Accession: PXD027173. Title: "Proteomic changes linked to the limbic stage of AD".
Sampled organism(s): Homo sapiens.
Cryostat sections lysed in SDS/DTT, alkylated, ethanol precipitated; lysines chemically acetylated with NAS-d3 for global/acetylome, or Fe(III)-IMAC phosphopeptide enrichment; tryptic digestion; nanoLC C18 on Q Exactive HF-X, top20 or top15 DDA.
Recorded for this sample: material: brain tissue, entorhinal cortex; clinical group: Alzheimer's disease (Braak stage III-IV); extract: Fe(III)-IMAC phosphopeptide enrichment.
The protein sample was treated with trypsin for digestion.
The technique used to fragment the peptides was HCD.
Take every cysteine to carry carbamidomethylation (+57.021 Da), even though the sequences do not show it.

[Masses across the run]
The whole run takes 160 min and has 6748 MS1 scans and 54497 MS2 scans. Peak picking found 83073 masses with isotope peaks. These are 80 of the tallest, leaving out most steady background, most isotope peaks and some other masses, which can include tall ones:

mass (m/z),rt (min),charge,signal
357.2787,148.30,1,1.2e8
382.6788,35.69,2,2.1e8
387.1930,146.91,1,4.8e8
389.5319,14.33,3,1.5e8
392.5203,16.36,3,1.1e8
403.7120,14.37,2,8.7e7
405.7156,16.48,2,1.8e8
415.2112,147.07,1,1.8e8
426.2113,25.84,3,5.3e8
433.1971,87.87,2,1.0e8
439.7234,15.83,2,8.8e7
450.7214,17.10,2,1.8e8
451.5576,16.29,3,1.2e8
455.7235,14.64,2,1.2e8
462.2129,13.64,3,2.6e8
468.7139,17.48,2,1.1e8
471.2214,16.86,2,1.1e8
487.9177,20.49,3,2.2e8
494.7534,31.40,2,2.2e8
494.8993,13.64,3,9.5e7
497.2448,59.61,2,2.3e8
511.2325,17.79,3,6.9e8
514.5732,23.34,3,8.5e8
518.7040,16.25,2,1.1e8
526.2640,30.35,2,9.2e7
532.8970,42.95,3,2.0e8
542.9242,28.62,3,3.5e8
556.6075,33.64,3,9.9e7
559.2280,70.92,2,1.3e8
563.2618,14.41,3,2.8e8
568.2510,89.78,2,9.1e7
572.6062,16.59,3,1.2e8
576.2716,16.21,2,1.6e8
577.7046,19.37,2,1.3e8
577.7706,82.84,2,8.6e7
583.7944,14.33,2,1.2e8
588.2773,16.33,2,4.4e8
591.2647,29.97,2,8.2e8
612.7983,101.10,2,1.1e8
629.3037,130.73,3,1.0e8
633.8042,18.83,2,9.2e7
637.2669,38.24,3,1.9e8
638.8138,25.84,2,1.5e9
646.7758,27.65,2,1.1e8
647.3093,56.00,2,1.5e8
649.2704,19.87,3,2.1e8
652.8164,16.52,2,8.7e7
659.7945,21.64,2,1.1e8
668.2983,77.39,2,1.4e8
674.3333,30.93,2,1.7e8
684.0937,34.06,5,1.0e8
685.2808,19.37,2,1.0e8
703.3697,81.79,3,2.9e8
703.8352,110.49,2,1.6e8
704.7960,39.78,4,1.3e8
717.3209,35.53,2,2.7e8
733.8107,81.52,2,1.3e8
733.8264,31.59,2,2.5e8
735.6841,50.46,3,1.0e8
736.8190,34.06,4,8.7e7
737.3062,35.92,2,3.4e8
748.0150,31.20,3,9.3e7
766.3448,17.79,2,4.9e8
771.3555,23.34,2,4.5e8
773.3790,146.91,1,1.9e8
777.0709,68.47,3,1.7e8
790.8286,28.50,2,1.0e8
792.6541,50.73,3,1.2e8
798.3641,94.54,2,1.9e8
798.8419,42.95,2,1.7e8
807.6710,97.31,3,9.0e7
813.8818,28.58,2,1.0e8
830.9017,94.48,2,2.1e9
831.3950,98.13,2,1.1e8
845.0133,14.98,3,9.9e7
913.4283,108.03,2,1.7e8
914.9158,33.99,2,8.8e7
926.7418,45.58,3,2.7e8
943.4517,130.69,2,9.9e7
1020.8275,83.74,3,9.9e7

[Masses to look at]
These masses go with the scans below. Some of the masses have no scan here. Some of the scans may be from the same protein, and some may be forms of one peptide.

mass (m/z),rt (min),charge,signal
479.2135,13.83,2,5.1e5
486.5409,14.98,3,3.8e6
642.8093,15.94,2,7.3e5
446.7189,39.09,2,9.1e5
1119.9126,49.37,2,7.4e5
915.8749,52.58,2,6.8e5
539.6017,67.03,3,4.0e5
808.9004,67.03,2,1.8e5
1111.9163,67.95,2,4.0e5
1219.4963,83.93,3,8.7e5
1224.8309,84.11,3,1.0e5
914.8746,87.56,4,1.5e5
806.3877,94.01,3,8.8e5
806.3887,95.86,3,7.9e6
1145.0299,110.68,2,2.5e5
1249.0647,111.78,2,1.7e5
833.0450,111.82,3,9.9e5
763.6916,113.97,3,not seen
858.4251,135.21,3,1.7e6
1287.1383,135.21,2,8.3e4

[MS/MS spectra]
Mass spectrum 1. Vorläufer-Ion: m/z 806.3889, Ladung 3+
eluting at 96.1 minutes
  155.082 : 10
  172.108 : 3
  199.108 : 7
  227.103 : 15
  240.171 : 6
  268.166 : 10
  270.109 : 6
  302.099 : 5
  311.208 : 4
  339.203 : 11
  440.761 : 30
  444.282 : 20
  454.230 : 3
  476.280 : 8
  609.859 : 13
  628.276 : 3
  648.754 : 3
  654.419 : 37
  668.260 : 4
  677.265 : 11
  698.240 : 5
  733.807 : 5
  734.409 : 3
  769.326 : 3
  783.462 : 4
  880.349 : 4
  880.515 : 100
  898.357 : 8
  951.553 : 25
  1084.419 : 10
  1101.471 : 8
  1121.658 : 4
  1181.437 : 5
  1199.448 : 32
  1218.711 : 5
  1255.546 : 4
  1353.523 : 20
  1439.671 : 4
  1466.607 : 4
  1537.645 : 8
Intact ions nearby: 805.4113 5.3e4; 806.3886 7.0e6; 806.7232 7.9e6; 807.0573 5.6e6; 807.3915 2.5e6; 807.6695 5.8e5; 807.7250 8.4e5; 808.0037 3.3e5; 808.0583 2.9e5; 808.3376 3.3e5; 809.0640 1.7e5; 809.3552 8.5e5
Fragment matches: 155.082 -> int PG, 199.108 -> int PT, 227.103 -> int PE, 268.166 -> int PGL, 270.109 -> int DPG, 302.099 -> int GED, 339.203 -> int PGLA, 440.761 -> y8++, 444.282 -> y4, 476.280 -> y9++, 609.859 -> y12++, 628.276 -> b13-H3PO4++, 648.754 -> b12++, 654.419 -> y6, 668.260 -> b13-H2O++, 677.265 -> b13++, 698.240 -> b6, 733.807 -> b14++, 769.326 -> b15++, 783.462 -> y7, 880.349 -> b8-H2O, 880.515 -> y8, 898.357 -> b8, 951.553 -> y9, 1084.419 -> b10, 1101.471 -> b11-H3PO4, 1121.658 -> y11, 1181.437 -> b11-H2O, 1199.448 -> b11, 1218.711 -> y12, 1255.546 -> b13-H3PO4, 1353.523 -> b13, 1439.671 -> b15-H3PO4, 1466.607 -> b14, 1537.645 -> b15
Candidate: KGSS[+79.9663]EESLGEDPGLAPEPLPTVK
Confidence in the match: weak
Also possible: KGS[+79.9663]SEESLGEDPGLAPEPLPTVK [weak]
Protein: Ankyrin-2 (ANK2, Q01484)

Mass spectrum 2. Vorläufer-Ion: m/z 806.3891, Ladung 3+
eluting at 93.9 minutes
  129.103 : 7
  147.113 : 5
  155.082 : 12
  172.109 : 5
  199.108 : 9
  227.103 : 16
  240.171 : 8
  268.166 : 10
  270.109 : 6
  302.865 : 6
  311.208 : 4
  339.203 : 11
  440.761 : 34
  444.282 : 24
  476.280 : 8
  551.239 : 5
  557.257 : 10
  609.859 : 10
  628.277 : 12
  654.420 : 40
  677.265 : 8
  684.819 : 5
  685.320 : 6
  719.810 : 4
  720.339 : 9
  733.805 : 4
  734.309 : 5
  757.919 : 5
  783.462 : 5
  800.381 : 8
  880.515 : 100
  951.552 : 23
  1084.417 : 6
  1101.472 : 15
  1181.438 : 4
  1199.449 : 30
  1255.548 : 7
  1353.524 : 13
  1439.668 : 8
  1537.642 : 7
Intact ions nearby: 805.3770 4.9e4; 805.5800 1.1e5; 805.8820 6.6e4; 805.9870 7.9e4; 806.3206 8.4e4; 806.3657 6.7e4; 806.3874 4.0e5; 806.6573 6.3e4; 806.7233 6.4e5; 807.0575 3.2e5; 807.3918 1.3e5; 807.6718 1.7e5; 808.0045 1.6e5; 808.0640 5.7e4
Fragment matches: 129.103 -> y1-H2O, 147.113 -> y1, 155.082 -> int PG, 199.108 -> int PT, 227.103 -> int PE, 268.166 -> int PGL, 270.109 -> int DPG, 339.203 -> int PGLA, 440.761 -> y8++, 444.282 -> y4, 476.280 -> y9++, 551.239 -> b11-H3PO4++, 609.859 -> y12++, 628.277 -> b13-H3PO4++, 654.420 -> y6, 677.265 -> b13++, 684.819 -> b14-H3PO4++, 685.320 -> b14-H3PO4++ M+1, 720.339 -> b15-H3PO4++, 733.805 -> b14++, 734.309 -> b14++ M+1, 783.462 -> y7, 800.381 -> prec-H2O+++, 880.515 -> y8, 951.552 -> y9, 1084.417 -> b10, 1101.472 -> b11-H3PO4, 1181.438 -> b11-H2O, 1199.449 -> b11, 1255.548 -> b13-H3PO4, 1353.524 -> b13, 1439.668 -> b15-H3PO4, 1537.642 -> b15
Candidate: KGS[+79.9663]SEESLGEDPGLAPEPLPTVK
Confidence in the match: very weak
Also possible: KGSS[+79.9663]EESLGEDPGLAPEPLPTVK [very weak]; KGSSEES[+79.9663]LGEDPGLAPEPLPTVK [very weak]
Protein: Ankyrin-2 (ANK2, Q01484)

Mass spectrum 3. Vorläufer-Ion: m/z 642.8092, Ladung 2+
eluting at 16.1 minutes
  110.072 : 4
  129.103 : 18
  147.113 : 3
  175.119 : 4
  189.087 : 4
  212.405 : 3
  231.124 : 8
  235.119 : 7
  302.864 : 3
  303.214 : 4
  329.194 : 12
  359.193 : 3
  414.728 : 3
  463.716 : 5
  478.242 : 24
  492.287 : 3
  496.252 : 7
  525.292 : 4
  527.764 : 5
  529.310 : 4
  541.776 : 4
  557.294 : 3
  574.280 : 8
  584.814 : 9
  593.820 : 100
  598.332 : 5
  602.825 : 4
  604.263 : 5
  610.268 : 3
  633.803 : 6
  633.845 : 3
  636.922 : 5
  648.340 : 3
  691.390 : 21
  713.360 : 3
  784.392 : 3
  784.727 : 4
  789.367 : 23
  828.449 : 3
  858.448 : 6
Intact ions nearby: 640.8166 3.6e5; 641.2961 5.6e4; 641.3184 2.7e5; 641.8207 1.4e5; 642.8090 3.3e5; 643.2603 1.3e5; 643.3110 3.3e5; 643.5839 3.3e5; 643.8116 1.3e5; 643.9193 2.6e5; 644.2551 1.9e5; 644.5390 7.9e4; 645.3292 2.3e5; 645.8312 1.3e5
Fragment matches: 110.072 -> Imm-H, 175.119 -> y1, 235.119 -> int HP, 329.194 -> y3, 359.193 -> b3, 414.728 -> y8-H3PO4++, 463.716 -> y8++, 478.242 -> b4-H2O, 496.252 -> b4, 527.764 -> y9++, 593.820 -> prec-H3PO4++, 633.803 -> prec-H2O++, 691.390 -> y7-H3PO4, 789.367 -> y7, 828.449 -> y8-H3PO4, 858.448 -> b8-H3PO4
Candidate: TEKHPPVS[+79.9663]PGR
Confidence in the match: very strong
Protein: Ankyrin-2 (ANK2, Q01484)

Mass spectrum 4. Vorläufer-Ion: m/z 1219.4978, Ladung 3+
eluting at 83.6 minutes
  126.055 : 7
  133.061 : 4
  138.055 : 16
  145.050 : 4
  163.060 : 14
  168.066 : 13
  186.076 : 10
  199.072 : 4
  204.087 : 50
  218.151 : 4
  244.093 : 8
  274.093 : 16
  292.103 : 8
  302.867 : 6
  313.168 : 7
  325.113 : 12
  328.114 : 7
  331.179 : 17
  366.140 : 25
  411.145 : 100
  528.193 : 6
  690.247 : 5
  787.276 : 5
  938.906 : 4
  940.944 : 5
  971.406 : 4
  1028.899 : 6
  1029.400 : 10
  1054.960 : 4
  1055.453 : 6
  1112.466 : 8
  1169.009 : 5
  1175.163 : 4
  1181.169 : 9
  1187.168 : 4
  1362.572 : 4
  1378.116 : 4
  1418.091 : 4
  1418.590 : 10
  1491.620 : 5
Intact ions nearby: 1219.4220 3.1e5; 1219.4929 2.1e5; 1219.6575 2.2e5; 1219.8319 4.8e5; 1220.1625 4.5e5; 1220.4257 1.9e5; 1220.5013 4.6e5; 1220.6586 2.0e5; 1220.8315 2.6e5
Fragment matches: 199.072 -> b2-H2O, 328.114 -> b3-H2O, 787.276 -> b7-H2O, 938.906 -> y16++, 1054.960 -> y18++, 1055.453 -> y18++ M+1, 1112.466 -> y19++, 1169.009 -> y20++, 1362.572 -> y23++, 1418.091 -> y24-NH3++, 1418.590 -> y12
Candidate: ESESDQEQEEEIDMTSEKNDETESTETS[+79.9663]VLK
Confidence in the match: very weak
Also possible: ESESDQEQEEEIDMTSEKNDETES[+79.9663]TETSVLK [very weak]; ESESDQEQEEEIDMTSEKNDETESTET[+79.9663]SVLK [very weak]; ESESDQEQEEEIDMTSEKNDETEST[+79.9663]ETSVLK [very weak]
Protein: Ankyrin-2 (ANK2, Q01484), if the peptide is right

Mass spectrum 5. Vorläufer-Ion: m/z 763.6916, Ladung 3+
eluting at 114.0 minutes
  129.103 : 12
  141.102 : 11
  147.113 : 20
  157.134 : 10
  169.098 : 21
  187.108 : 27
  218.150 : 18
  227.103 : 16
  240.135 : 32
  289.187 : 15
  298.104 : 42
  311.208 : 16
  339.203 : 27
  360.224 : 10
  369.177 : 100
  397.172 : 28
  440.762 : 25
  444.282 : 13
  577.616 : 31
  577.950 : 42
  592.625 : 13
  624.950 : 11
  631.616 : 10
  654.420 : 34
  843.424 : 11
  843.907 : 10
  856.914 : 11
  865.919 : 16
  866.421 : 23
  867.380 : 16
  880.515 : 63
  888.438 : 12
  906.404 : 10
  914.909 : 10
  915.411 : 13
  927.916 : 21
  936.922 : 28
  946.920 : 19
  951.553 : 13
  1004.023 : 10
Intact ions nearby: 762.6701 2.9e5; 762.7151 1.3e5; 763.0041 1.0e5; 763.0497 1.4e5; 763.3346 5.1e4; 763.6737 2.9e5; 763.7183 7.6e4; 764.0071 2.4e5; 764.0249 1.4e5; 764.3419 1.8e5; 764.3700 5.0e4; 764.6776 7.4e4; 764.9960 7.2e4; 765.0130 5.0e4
Fragment matches: 129.103 -> y1-H2O, 147.113 -> y1, 440.762 -> y8++, 444.282 -> y4, 654.420 -> y6, 880.515 -> y8, 951.553 -> y9
Candidate: GSSEES[+79.9663]LGEDPGLAPEPLPTVK
Confidence in the match: very weak
Also possible: GSS[+79.9663]EESLGEDPGLAPEPLPTVK [very weak]; GS[+79.9663]SEESLGEDPGLAPEPLPTVK [very weak]
Protein: Ankyrin-2 (ANK2, Q01484), if the peptide is right

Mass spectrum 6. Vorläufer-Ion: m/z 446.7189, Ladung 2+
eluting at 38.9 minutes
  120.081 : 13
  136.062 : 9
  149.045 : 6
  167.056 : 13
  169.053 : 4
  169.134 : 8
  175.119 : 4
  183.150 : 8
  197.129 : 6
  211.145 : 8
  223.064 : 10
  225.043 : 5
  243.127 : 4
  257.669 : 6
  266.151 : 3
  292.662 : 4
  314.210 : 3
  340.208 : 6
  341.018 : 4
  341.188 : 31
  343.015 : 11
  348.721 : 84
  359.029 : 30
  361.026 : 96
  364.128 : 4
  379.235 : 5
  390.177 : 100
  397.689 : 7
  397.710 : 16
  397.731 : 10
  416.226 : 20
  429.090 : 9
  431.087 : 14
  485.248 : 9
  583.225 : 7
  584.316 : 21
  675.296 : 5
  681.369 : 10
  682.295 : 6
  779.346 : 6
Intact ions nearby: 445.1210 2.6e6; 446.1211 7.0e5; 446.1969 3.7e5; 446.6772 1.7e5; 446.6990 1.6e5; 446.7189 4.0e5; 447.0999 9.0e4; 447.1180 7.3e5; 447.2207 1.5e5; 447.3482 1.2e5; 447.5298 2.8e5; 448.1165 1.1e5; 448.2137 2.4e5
Fragment matches: 169.134 -> int PV-CO, 175.119 -> y1, 183.150 -> a2, 197.129 -> int PV, 211.145 -> b2, 243.127 -> y5-H3PO4++, 292.662 -> y6-H3PO4++, 341.188 -> y7-H3PO4++, 364.128 -> int PVS[+79.9663], 379.235 -> b4-H3PO4, 390.177 -> y7++, 397.731 -> prec-H3PO4++, 416.226 -> y4, 485.248 -> y5-H3PO4, 583.225 -> y5, 584.316 -> y6-H3PO4, 681.369 -> y7-H3PO4, 682.295 -> y6, 779.346 -> y7
Candidate: LPVS[+79.9663]PSGR
Confidence in the match: very strong
Protein: Ankyrin-2 (ANK2, Q01484)

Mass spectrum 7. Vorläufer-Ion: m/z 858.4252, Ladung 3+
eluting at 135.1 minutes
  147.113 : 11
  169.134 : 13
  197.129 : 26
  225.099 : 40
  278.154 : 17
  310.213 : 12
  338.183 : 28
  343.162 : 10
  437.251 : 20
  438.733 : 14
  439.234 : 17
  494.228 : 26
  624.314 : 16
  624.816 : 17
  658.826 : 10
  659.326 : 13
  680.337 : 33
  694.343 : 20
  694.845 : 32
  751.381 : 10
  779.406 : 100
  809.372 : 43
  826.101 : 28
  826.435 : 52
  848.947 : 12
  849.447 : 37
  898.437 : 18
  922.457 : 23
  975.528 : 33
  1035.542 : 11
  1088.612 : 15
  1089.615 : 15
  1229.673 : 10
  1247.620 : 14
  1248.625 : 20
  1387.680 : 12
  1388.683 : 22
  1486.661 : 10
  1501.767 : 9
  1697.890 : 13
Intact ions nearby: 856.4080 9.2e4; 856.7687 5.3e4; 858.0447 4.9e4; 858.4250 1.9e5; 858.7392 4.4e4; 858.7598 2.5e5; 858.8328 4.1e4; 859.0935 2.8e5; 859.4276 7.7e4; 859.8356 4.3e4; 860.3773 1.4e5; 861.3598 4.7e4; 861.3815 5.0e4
Fragment matches: 147.113 -> y1, 169.134 -> int VP-CO, 197.129 -> int VP, 225.099 -> b2, 278.154 -> y2, 310.213 -> int PVL, 338.183 -> b3, 343.162 -> int VNE, 437.251 -> b4, 438.733 -> b8++, 494.228 -> y4, 624.314 -> y11++, 624.816 -> y11++ M+1, 658.826 -> y12-H3PO4++, 659.326 -> y12-H3PO4++ M+1, 680.337 -> b6, 694.343 -> y13-H3PO4++, 694.845 -> y13-H3PO4++ M+1, 779.406 -> b7, 809.372 -> y7, 848.947 -> y16-H3PO4++, 922.457 -> y8, 975.528 -> b9, 1035.542 -> y9, 1088.612 -> b10, 1089.615 -> b10 M+1, 1247.620 -> y11, 1248.625 -> y11 M+1, 1387.680 -> y13-H3PO4
Candidate: SHLVNEVPVLAS[+79.9663]PDLLSEVSEMK
Confidence in the match: very strong
Protein: Ankyrin-2 (ANK2, Q01484)

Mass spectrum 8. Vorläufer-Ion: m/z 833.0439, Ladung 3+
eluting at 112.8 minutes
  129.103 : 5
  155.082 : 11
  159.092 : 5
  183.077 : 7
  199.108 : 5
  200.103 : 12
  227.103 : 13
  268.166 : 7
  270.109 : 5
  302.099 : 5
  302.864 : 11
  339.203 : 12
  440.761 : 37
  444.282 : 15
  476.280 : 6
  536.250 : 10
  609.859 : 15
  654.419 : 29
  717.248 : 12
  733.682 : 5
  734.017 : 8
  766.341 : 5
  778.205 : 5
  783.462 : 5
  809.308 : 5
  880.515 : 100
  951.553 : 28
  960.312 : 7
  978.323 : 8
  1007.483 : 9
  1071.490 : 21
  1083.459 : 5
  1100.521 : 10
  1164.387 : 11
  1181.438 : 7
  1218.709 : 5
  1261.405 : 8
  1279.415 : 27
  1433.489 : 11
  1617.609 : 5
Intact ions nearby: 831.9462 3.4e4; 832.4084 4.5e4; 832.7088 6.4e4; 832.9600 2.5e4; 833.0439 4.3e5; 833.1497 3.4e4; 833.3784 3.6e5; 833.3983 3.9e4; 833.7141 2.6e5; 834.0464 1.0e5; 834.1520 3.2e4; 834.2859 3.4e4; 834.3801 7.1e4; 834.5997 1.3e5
Fragment matches: 129.103 -> y1-H2O, 155.082 -> int PG, 199.108 -> int PT, 227.103 -> int PE, 268.166 -> int PGL, 270.109 -> int DPG, 302.099 -> int GED, 339.203 -> int PGLA, 440.761 -> y8++, 444.282 -> y4, 476.280 -> y9++, 609.859 -> y12++, 654.419 -> y6, 717.248 -> b13++, 778.205 -> b6, 783.462 -> y7, 809.308 -> b15++, 880.515 -> y8, 951.553 -> y9, 960.312 -> b8-H2O, 978.323 -> b8, 1164.387 -> b10, 1181.438 -> b11-H3PO4, 1218.709 -> y12, 1261.405 -> b11-H2O, 1279.415 -> b11, 1433.489 -> b13, 1617.609 -> b15
Candidate: KGS[+79.9663]S[+79.9663]EESLGEDPGLAPEPLPTVK
Confidence in the match: strong
Protein: Ankyrin-2 (ANK2, Q01484)

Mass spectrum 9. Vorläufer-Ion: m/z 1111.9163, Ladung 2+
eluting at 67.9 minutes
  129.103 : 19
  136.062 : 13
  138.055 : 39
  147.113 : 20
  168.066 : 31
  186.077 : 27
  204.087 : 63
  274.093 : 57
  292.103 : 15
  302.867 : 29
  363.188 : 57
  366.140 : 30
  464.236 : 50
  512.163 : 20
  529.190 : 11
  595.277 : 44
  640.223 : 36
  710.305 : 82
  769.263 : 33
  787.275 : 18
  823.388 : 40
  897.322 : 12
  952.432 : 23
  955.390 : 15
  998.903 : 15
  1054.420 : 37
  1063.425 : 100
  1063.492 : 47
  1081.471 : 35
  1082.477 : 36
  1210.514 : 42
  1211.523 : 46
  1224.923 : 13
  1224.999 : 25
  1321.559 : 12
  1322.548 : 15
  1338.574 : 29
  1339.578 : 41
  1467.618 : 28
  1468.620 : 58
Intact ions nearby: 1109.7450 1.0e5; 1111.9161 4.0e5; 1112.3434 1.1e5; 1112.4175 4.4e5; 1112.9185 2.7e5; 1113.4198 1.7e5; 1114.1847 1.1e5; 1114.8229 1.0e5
Fragment matches: 129.103 -> y1-H2O, 147.113 -> y1, 363.188 -> y3, 464.236 -> y4, 595.277 -> y5, 710.305 -> y6, 787.275 -> b7-H3PO4, 823.388 -> y7, 952.432 -> y8, 1081.471 -> y9, 1082.477 -> y9 M+1, 1210.514 -> y10, 1211.523 -> y10 M+1, 1321.559 -> y11-NH3, 1338.574 -> y11, 1339.578 -> y11 M+1, 1467.618 -> y12
Candidate: ESES[+79.9663]DQEQEEEIDMTSEK
Confidence in the match: moderate
Also possible: ES[+79.9663]ESDQEQEEEIDMTSEK [very weak]
Protein: Ankyrin-2 (ANK2, Q01484)

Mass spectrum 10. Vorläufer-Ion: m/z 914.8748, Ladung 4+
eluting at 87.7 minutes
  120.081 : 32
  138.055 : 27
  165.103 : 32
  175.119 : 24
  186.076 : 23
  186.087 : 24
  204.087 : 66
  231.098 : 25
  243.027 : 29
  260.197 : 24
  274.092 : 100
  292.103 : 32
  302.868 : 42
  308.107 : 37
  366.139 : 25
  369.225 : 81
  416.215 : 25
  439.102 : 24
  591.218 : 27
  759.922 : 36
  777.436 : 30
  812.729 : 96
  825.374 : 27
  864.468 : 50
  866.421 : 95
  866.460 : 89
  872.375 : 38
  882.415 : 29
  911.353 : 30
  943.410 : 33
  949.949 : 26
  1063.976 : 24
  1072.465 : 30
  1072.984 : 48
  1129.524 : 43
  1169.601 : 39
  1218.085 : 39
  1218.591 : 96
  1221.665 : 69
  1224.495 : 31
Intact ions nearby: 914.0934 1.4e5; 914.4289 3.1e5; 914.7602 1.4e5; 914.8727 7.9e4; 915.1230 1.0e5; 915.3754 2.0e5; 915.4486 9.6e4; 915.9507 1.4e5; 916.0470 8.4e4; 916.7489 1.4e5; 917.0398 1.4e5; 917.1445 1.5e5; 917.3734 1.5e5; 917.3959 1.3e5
Fragment matches: 260.197 -> y2, 777.436 -> y7, 864.468 -> y8, 1063.976 -> y19-NH3++, 1072.465 -> y19++
Candidate: ESES[+79.9663]DQEQEEEIDMTSEKNDETESTETSVLK
Confidence in the match: very weak
Also possible: ES[+79.9663]ESDQEQEEEIDMTSEKNDETESTETSVLK [very weak]
Protein: Ankyrin-2 (ANK2, Q01484), if the peptide is right

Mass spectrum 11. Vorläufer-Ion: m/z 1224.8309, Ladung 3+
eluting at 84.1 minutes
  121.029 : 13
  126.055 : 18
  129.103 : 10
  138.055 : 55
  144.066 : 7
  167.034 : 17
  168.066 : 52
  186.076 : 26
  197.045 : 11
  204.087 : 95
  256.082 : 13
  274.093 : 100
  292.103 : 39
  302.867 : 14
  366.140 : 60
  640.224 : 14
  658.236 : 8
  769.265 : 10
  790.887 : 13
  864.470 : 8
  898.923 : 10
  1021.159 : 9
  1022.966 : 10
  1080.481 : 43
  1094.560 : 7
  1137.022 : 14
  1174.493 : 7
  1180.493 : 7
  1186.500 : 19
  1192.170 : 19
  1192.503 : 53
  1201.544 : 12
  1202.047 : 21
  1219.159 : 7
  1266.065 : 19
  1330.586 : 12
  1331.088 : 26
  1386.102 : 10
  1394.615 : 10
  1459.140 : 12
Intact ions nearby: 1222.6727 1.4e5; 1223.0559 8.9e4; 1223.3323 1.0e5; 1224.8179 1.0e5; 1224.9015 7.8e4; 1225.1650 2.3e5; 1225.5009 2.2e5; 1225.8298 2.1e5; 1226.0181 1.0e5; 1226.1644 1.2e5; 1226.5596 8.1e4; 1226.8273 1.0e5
Fragment matches: 129.103 -> y1-H2O, 658.236 -> b6-H3PO4, 790.887 -> y14++, 864.470 -> y8, 898.923 -> y16++, 1022.966 -> y18++, 1080.481 -> y19++, 1094.560 -> y10, 1137.022 -> y20++, 1192.170 -> prec-H3PO4+++, 1192.503 -> prec-H3PO4+++ M+1, 1201.544 -> y21++, 1202.047 -> y21++ M+1, 1219.159 -> prec-NH3+++, 1266.065 -> y22++, 1330.586 -> y23++, 1331.088 -> y23++ M+1, 1386.102 -> y24-NH3++, 1394.615 -> y24++, 1459.140 -> y25++
Candidate: ESES[+79.9663]DQEQEEEIDM[+15.9949]TSEKNDETESTETSVLK
Confidence in the match: weak
Also possible: ES[+79.9663]ESDQEQEEEIDM[+15.9949]TSEKNDETESTETSVLK [very weak]
Protein: Ankyrin-2 (ANK2, Q01484)

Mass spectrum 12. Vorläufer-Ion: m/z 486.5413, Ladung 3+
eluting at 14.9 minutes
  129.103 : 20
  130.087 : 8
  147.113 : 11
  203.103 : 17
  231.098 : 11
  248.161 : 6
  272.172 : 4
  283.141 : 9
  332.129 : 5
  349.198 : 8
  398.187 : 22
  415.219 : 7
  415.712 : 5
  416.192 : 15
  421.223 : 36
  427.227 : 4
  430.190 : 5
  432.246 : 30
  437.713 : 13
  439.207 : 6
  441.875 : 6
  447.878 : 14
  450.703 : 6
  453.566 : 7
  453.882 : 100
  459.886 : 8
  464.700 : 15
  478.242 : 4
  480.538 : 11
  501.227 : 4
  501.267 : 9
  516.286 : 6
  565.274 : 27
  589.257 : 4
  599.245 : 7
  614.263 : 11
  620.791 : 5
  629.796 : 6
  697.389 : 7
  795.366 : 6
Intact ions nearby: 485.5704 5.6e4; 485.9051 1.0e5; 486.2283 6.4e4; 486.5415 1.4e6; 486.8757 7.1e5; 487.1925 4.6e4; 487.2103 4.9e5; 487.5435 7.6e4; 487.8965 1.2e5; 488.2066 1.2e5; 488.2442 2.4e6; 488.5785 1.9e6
Fragment matches: 129.103 -> y1-H2O, 130.087 -> y1-NH3, 147.113 -> y1, 203.103 -> a2, 231.098 -> b2, 248.161 -> y2, 283.141 -> b5-H3PO4++, 332.129 -> b5++, 349.198 -> y7-H3PO4++, 398.187 -> y7++, 415.219 -> y4-NH3, 430.190 -> b7++, 432.246 -> y4, 453.882 -> prec-H3PO4+++, 464.700 -> b8-H3PO4++, 478.242 -> b4-H2O, 480.538 -> prec-H2O+++, 501.227 -> y9-H3PO4++, 501.267 -> y5-H3PO4, 565.274 -> b5-H3PO4, 599.245 -> y5, 614.263 -> y10++, 629.796 -> y11-H3PO4++, 697.389 -> y7-H3PO4, 795.366 -> y7
Candidate: TEKHS[+79.9663]PVS[+79.9663]PSTK
Confidence in the match: very strong
Protein: Ankyrin-2 (ANK2, Q01484)

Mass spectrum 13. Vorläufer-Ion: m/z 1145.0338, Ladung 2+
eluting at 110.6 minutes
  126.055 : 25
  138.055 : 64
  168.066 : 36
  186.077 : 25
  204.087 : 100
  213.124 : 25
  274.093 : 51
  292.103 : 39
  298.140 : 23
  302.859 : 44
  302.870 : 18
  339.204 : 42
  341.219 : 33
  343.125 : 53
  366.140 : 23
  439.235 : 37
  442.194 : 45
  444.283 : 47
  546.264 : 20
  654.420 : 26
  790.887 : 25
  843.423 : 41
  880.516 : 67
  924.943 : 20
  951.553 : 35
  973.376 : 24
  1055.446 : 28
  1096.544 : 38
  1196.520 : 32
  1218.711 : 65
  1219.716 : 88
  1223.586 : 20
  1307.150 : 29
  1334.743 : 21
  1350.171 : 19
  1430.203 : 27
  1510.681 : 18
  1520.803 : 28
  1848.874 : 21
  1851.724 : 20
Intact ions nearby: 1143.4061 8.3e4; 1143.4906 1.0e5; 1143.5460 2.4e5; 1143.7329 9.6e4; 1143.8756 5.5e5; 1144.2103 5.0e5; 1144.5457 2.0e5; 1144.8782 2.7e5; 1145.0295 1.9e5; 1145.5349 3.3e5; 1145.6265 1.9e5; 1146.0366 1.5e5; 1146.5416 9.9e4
Fragment matches: 298.140 -> int APE, 339.204 -> int PGLA, 343.125 -> b4-H2O, 444.283 -> y4, 654.420 -> y6, 880.516 -> y8, 951.553 -> y9, 973.376 -> b10-H3PO4, 1218.711 -> y12, 1219.716 -> y12 M+1
Candidate: GSSEES[+79.9663]LGEDPGLAPEPLPTVK
Confidence in the match: very weak
Also possible: GSS[+79.9663]EESLGEDPGLAPEPLPTVK [very weak]; GS[+79.9663]SEESLGEDPGLAPEPLPTVK [very weak]
Protein: Ankyrin-2 (ANK2, Q01484), if the peptide is right

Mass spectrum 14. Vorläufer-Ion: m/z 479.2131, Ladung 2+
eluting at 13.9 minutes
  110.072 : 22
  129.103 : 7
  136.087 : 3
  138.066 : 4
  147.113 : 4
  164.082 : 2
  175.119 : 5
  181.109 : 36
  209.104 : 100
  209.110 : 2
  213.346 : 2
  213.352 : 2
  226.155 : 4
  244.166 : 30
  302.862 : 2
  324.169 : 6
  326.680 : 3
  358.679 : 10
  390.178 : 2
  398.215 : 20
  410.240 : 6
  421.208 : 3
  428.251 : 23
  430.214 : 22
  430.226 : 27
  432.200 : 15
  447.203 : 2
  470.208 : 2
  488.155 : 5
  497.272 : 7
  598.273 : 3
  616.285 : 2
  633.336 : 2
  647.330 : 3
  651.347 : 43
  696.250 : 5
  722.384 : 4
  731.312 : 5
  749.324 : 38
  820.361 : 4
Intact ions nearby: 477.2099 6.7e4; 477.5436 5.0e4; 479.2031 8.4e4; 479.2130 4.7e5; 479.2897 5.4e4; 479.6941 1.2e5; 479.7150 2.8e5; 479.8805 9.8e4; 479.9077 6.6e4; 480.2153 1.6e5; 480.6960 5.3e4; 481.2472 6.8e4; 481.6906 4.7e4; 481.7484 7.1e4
Fragment matches: 110.072 -> Imm-H, 129.103 -> y1-H2O, 147.113 -> y1, 181.109 -> a2, 209.104 -> b2, 226.155 -> y2-H2O, 244.166 -> y2, 410.240 -> y4-H2O, 428.251 -> y4, 430.226 -> prec-H3PO4++, 432.200 -> b5-H3PO4, 470.208 -> prec-H2O++, 497.272 -> y5-H3PO4, 616.285 -> b7-H3PO4, 651.347 -> y7-H3PO4, 696.250 -> b7-H2O, 722.384 -> y8-H3PO4, 731.312 -> y7-H2O, 749.324 -> y7, 820.361 -> y8
Candidate: HAPGS[+79.9663]PSPK
Confidence in the match: very strong
Protein: Ankyrin-2 (ANK2, Q01484)

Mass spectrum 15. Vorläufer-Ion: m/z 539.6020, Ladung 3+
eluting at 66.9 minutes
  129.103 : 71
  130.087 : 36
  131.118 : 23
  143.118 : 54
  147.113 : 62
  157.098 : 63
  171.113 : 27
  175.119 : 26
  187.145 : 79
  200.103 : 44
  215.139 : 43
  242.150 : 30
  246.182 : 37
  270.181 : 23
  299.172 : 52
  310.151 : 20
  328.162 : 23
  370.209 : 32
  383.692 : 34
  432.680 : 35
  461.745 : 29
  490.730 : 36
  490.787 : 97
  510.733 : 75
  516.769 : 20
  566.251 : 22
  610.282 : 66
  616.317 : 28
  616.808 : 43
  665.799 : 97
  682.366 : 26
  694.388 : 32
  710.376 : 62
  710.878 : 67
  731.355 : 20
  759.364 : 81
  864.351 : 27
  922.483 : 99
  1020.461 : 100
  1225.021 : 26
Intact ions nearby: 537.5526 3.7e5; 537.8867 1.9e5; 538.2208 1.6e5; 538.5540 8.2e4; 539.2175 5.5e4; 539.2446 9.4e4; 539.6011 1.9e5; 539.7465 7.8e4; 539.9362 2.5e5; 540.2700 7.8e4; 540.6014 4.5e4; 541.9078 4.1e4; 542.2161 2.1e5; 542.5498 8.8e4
Fragment matches: 129.103 -> a2, 130.087 -> y1-NH3, 143.118 -> int GL-CO, 147.113 -> y1, 157.098 -> b2, 171.113 -> int GL, 200.103 -> int QA, 242.150 -> int LQ, 246.182 -> y2, 270.181 -> b3, 299.172 -> int GLQ, 328.162 -> int QAQ, 370.209 -> int GLQA, 461.745 -> y8-H3PO4++, 510.733 -> y8++, 566.251 -> y9-NH3++, 610.282 -> y10++, 665.799 -> y11-NH3++, 694.388 -> b7, 710.376 -> y13-H3PO4++, 710.878 -> y13-H3PO4++ M+1, 759.364 -> y13++, 922.483 -> y8-H3PO4, 1020.461 -> y8
Candidate: VGLQAQPMHS[+79.9663]ELVK
Confidence in the match: very strong
Protein: Ankyrin-2 (ANK2, Q01484)

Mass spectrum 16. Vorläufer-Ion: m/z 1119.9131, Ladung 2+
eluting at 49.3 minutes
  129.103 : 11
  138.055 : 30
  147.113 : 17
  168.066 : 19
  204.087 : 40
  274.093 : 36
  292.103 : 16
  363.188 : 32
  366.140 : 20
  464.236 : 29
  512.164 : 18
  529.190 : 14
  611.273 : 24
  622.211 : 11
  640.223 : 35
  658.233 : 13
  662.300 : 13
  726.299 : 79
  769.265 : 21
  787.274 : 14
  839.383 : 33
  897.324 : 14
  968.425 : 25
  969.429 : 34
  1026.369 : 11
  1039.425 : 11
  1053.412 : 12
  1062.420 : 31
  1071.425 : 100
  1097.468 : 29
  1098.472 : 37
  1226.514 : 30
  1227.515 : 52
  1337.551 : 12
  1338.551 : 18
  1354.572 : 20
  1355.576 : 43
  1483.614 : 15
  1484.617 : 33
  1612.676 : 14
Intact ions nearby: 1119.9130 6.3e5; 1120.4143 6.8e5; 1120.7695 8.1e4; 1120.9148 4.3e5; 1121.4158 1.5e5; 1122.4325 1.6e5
Fragment matches: 129.103 -> y1-H2O, 147.113 -> y1, 363.188 -> y3, 464.236 -> y4, 611.273 -> y5, 658.233 -> b6-H3PO4, 662.300 -> y6-CH4SO, 726.299 -> y6, 787.274 -> b7-H3PO4, 839.383 -> y7, 968.425 -> y8, 1097.468 -> y9, 1098.472 -> y9 M+1, 1226.514 -> y10, 1337.551 -> y11-NH3, 1338.551 -> y11-NH3 M+1, 1354.572 -> y11, 1483.614 -> y12
Candidate: ESES[+79.9663]DQEQEEEIDM[+15.9949]TSEK
Confidence in the match: moderate
Also possible: ES[+79.9663]ESDQEQEEEIDM[+15.9949]TSEK [very weak]
Protein: Ankyrin-2 (ANK2, Q01484)

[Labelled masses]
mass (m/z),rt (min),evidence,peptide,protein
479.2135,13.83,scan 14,HAPGS[+79.9663]PSPK,ANK2
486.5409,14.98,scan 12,TEKHS[+79.9663]PVS[+79.9663]PSTK,ANK2
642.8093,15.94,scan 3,TEKHPPVS[+79.9663]PGR,ANK2
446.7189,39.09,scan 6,LPVS[+79.9663]PSGR,ANK2
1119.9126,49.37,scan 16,ESES[+79.9663]DQEQEEEIDM[+15.9949]TSEK (site uncertain),ANK2
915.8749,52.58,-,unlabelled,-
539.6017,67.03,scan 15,VGLQAQPMHS[+79.9663]ELVK,ANK2
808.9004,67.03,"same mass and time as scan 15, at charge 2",VGLQAQPMHS[+79.9663]ELVK,ANK2
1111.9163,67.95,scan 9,ESES[+79.9663]DQEQEEEIDMTSEK (site uncertain),ANK2
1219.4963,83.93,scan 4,ESESDQEQEEEIDMTSEKNDETESTETS[+79.9663]VLK (only a guess),"ANK2, if the peptide is right"
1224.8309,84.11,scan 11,ESES[+79.9663]DQEQEEEIDM[+15.9949]TSEKNDETESTETSVLK (site uncertain),ANK2
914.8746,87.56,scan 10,ESES[+79.9663]DQEQEEEIDMTSEKNDETESTETSVLK (only a guess),"ANK2, if the peptide is right"
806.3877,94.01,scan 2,KGS[+79.9663]SEESLGEDPGLAPEPLPTVK (site uncertain),ANK2
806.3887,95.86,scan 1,KGSS[+79.9663]EESLGEDPGLAPEPLPTVK (site uncertain),ANK2
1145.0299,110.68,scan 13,GSSEES[+79.9663]LGEDPGLAPEPLPTVK (only a guess),"ANK2, if the peptide is right"
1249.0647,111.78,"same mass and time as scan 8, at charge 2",KGS[+79.9663]S[+79.9663]EESLGEDPGLAPEPLPTVK,ANK2
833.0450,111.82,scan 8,KGS[+79.9663]S[+79.9663]EESLGEDPGLAPEPLPTVK,ANK2
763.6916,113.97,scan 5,GSSEES[+79.9663]LGEDPGLAPEPLPTVK (only a guess),"ANK2, if the peptide is right"
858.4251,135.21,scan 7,SHLVNEVPVLAS[+79.9663]PDLLSEVSEMK,ANK2
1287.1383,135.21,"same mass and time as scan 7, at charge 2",SHLVNEVPVLAS[+79.9663]PDLLSEVSEMK,ANK2

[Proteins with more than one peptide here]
- Scans 1, 2, 3, 6, 7, 8, 9, 11, 12, 14, 15 and 16: 9 peptides of Ankyrin-2 (ANK2, Q01484). These scans cover residues 1194-1207, 1458-1511, 1730-1752, 1818-1826, 1875-1886, 1922-1932 and 1937-1944 of its 3957 residues. Scans 4, 5, 10 and 13 may belong here too.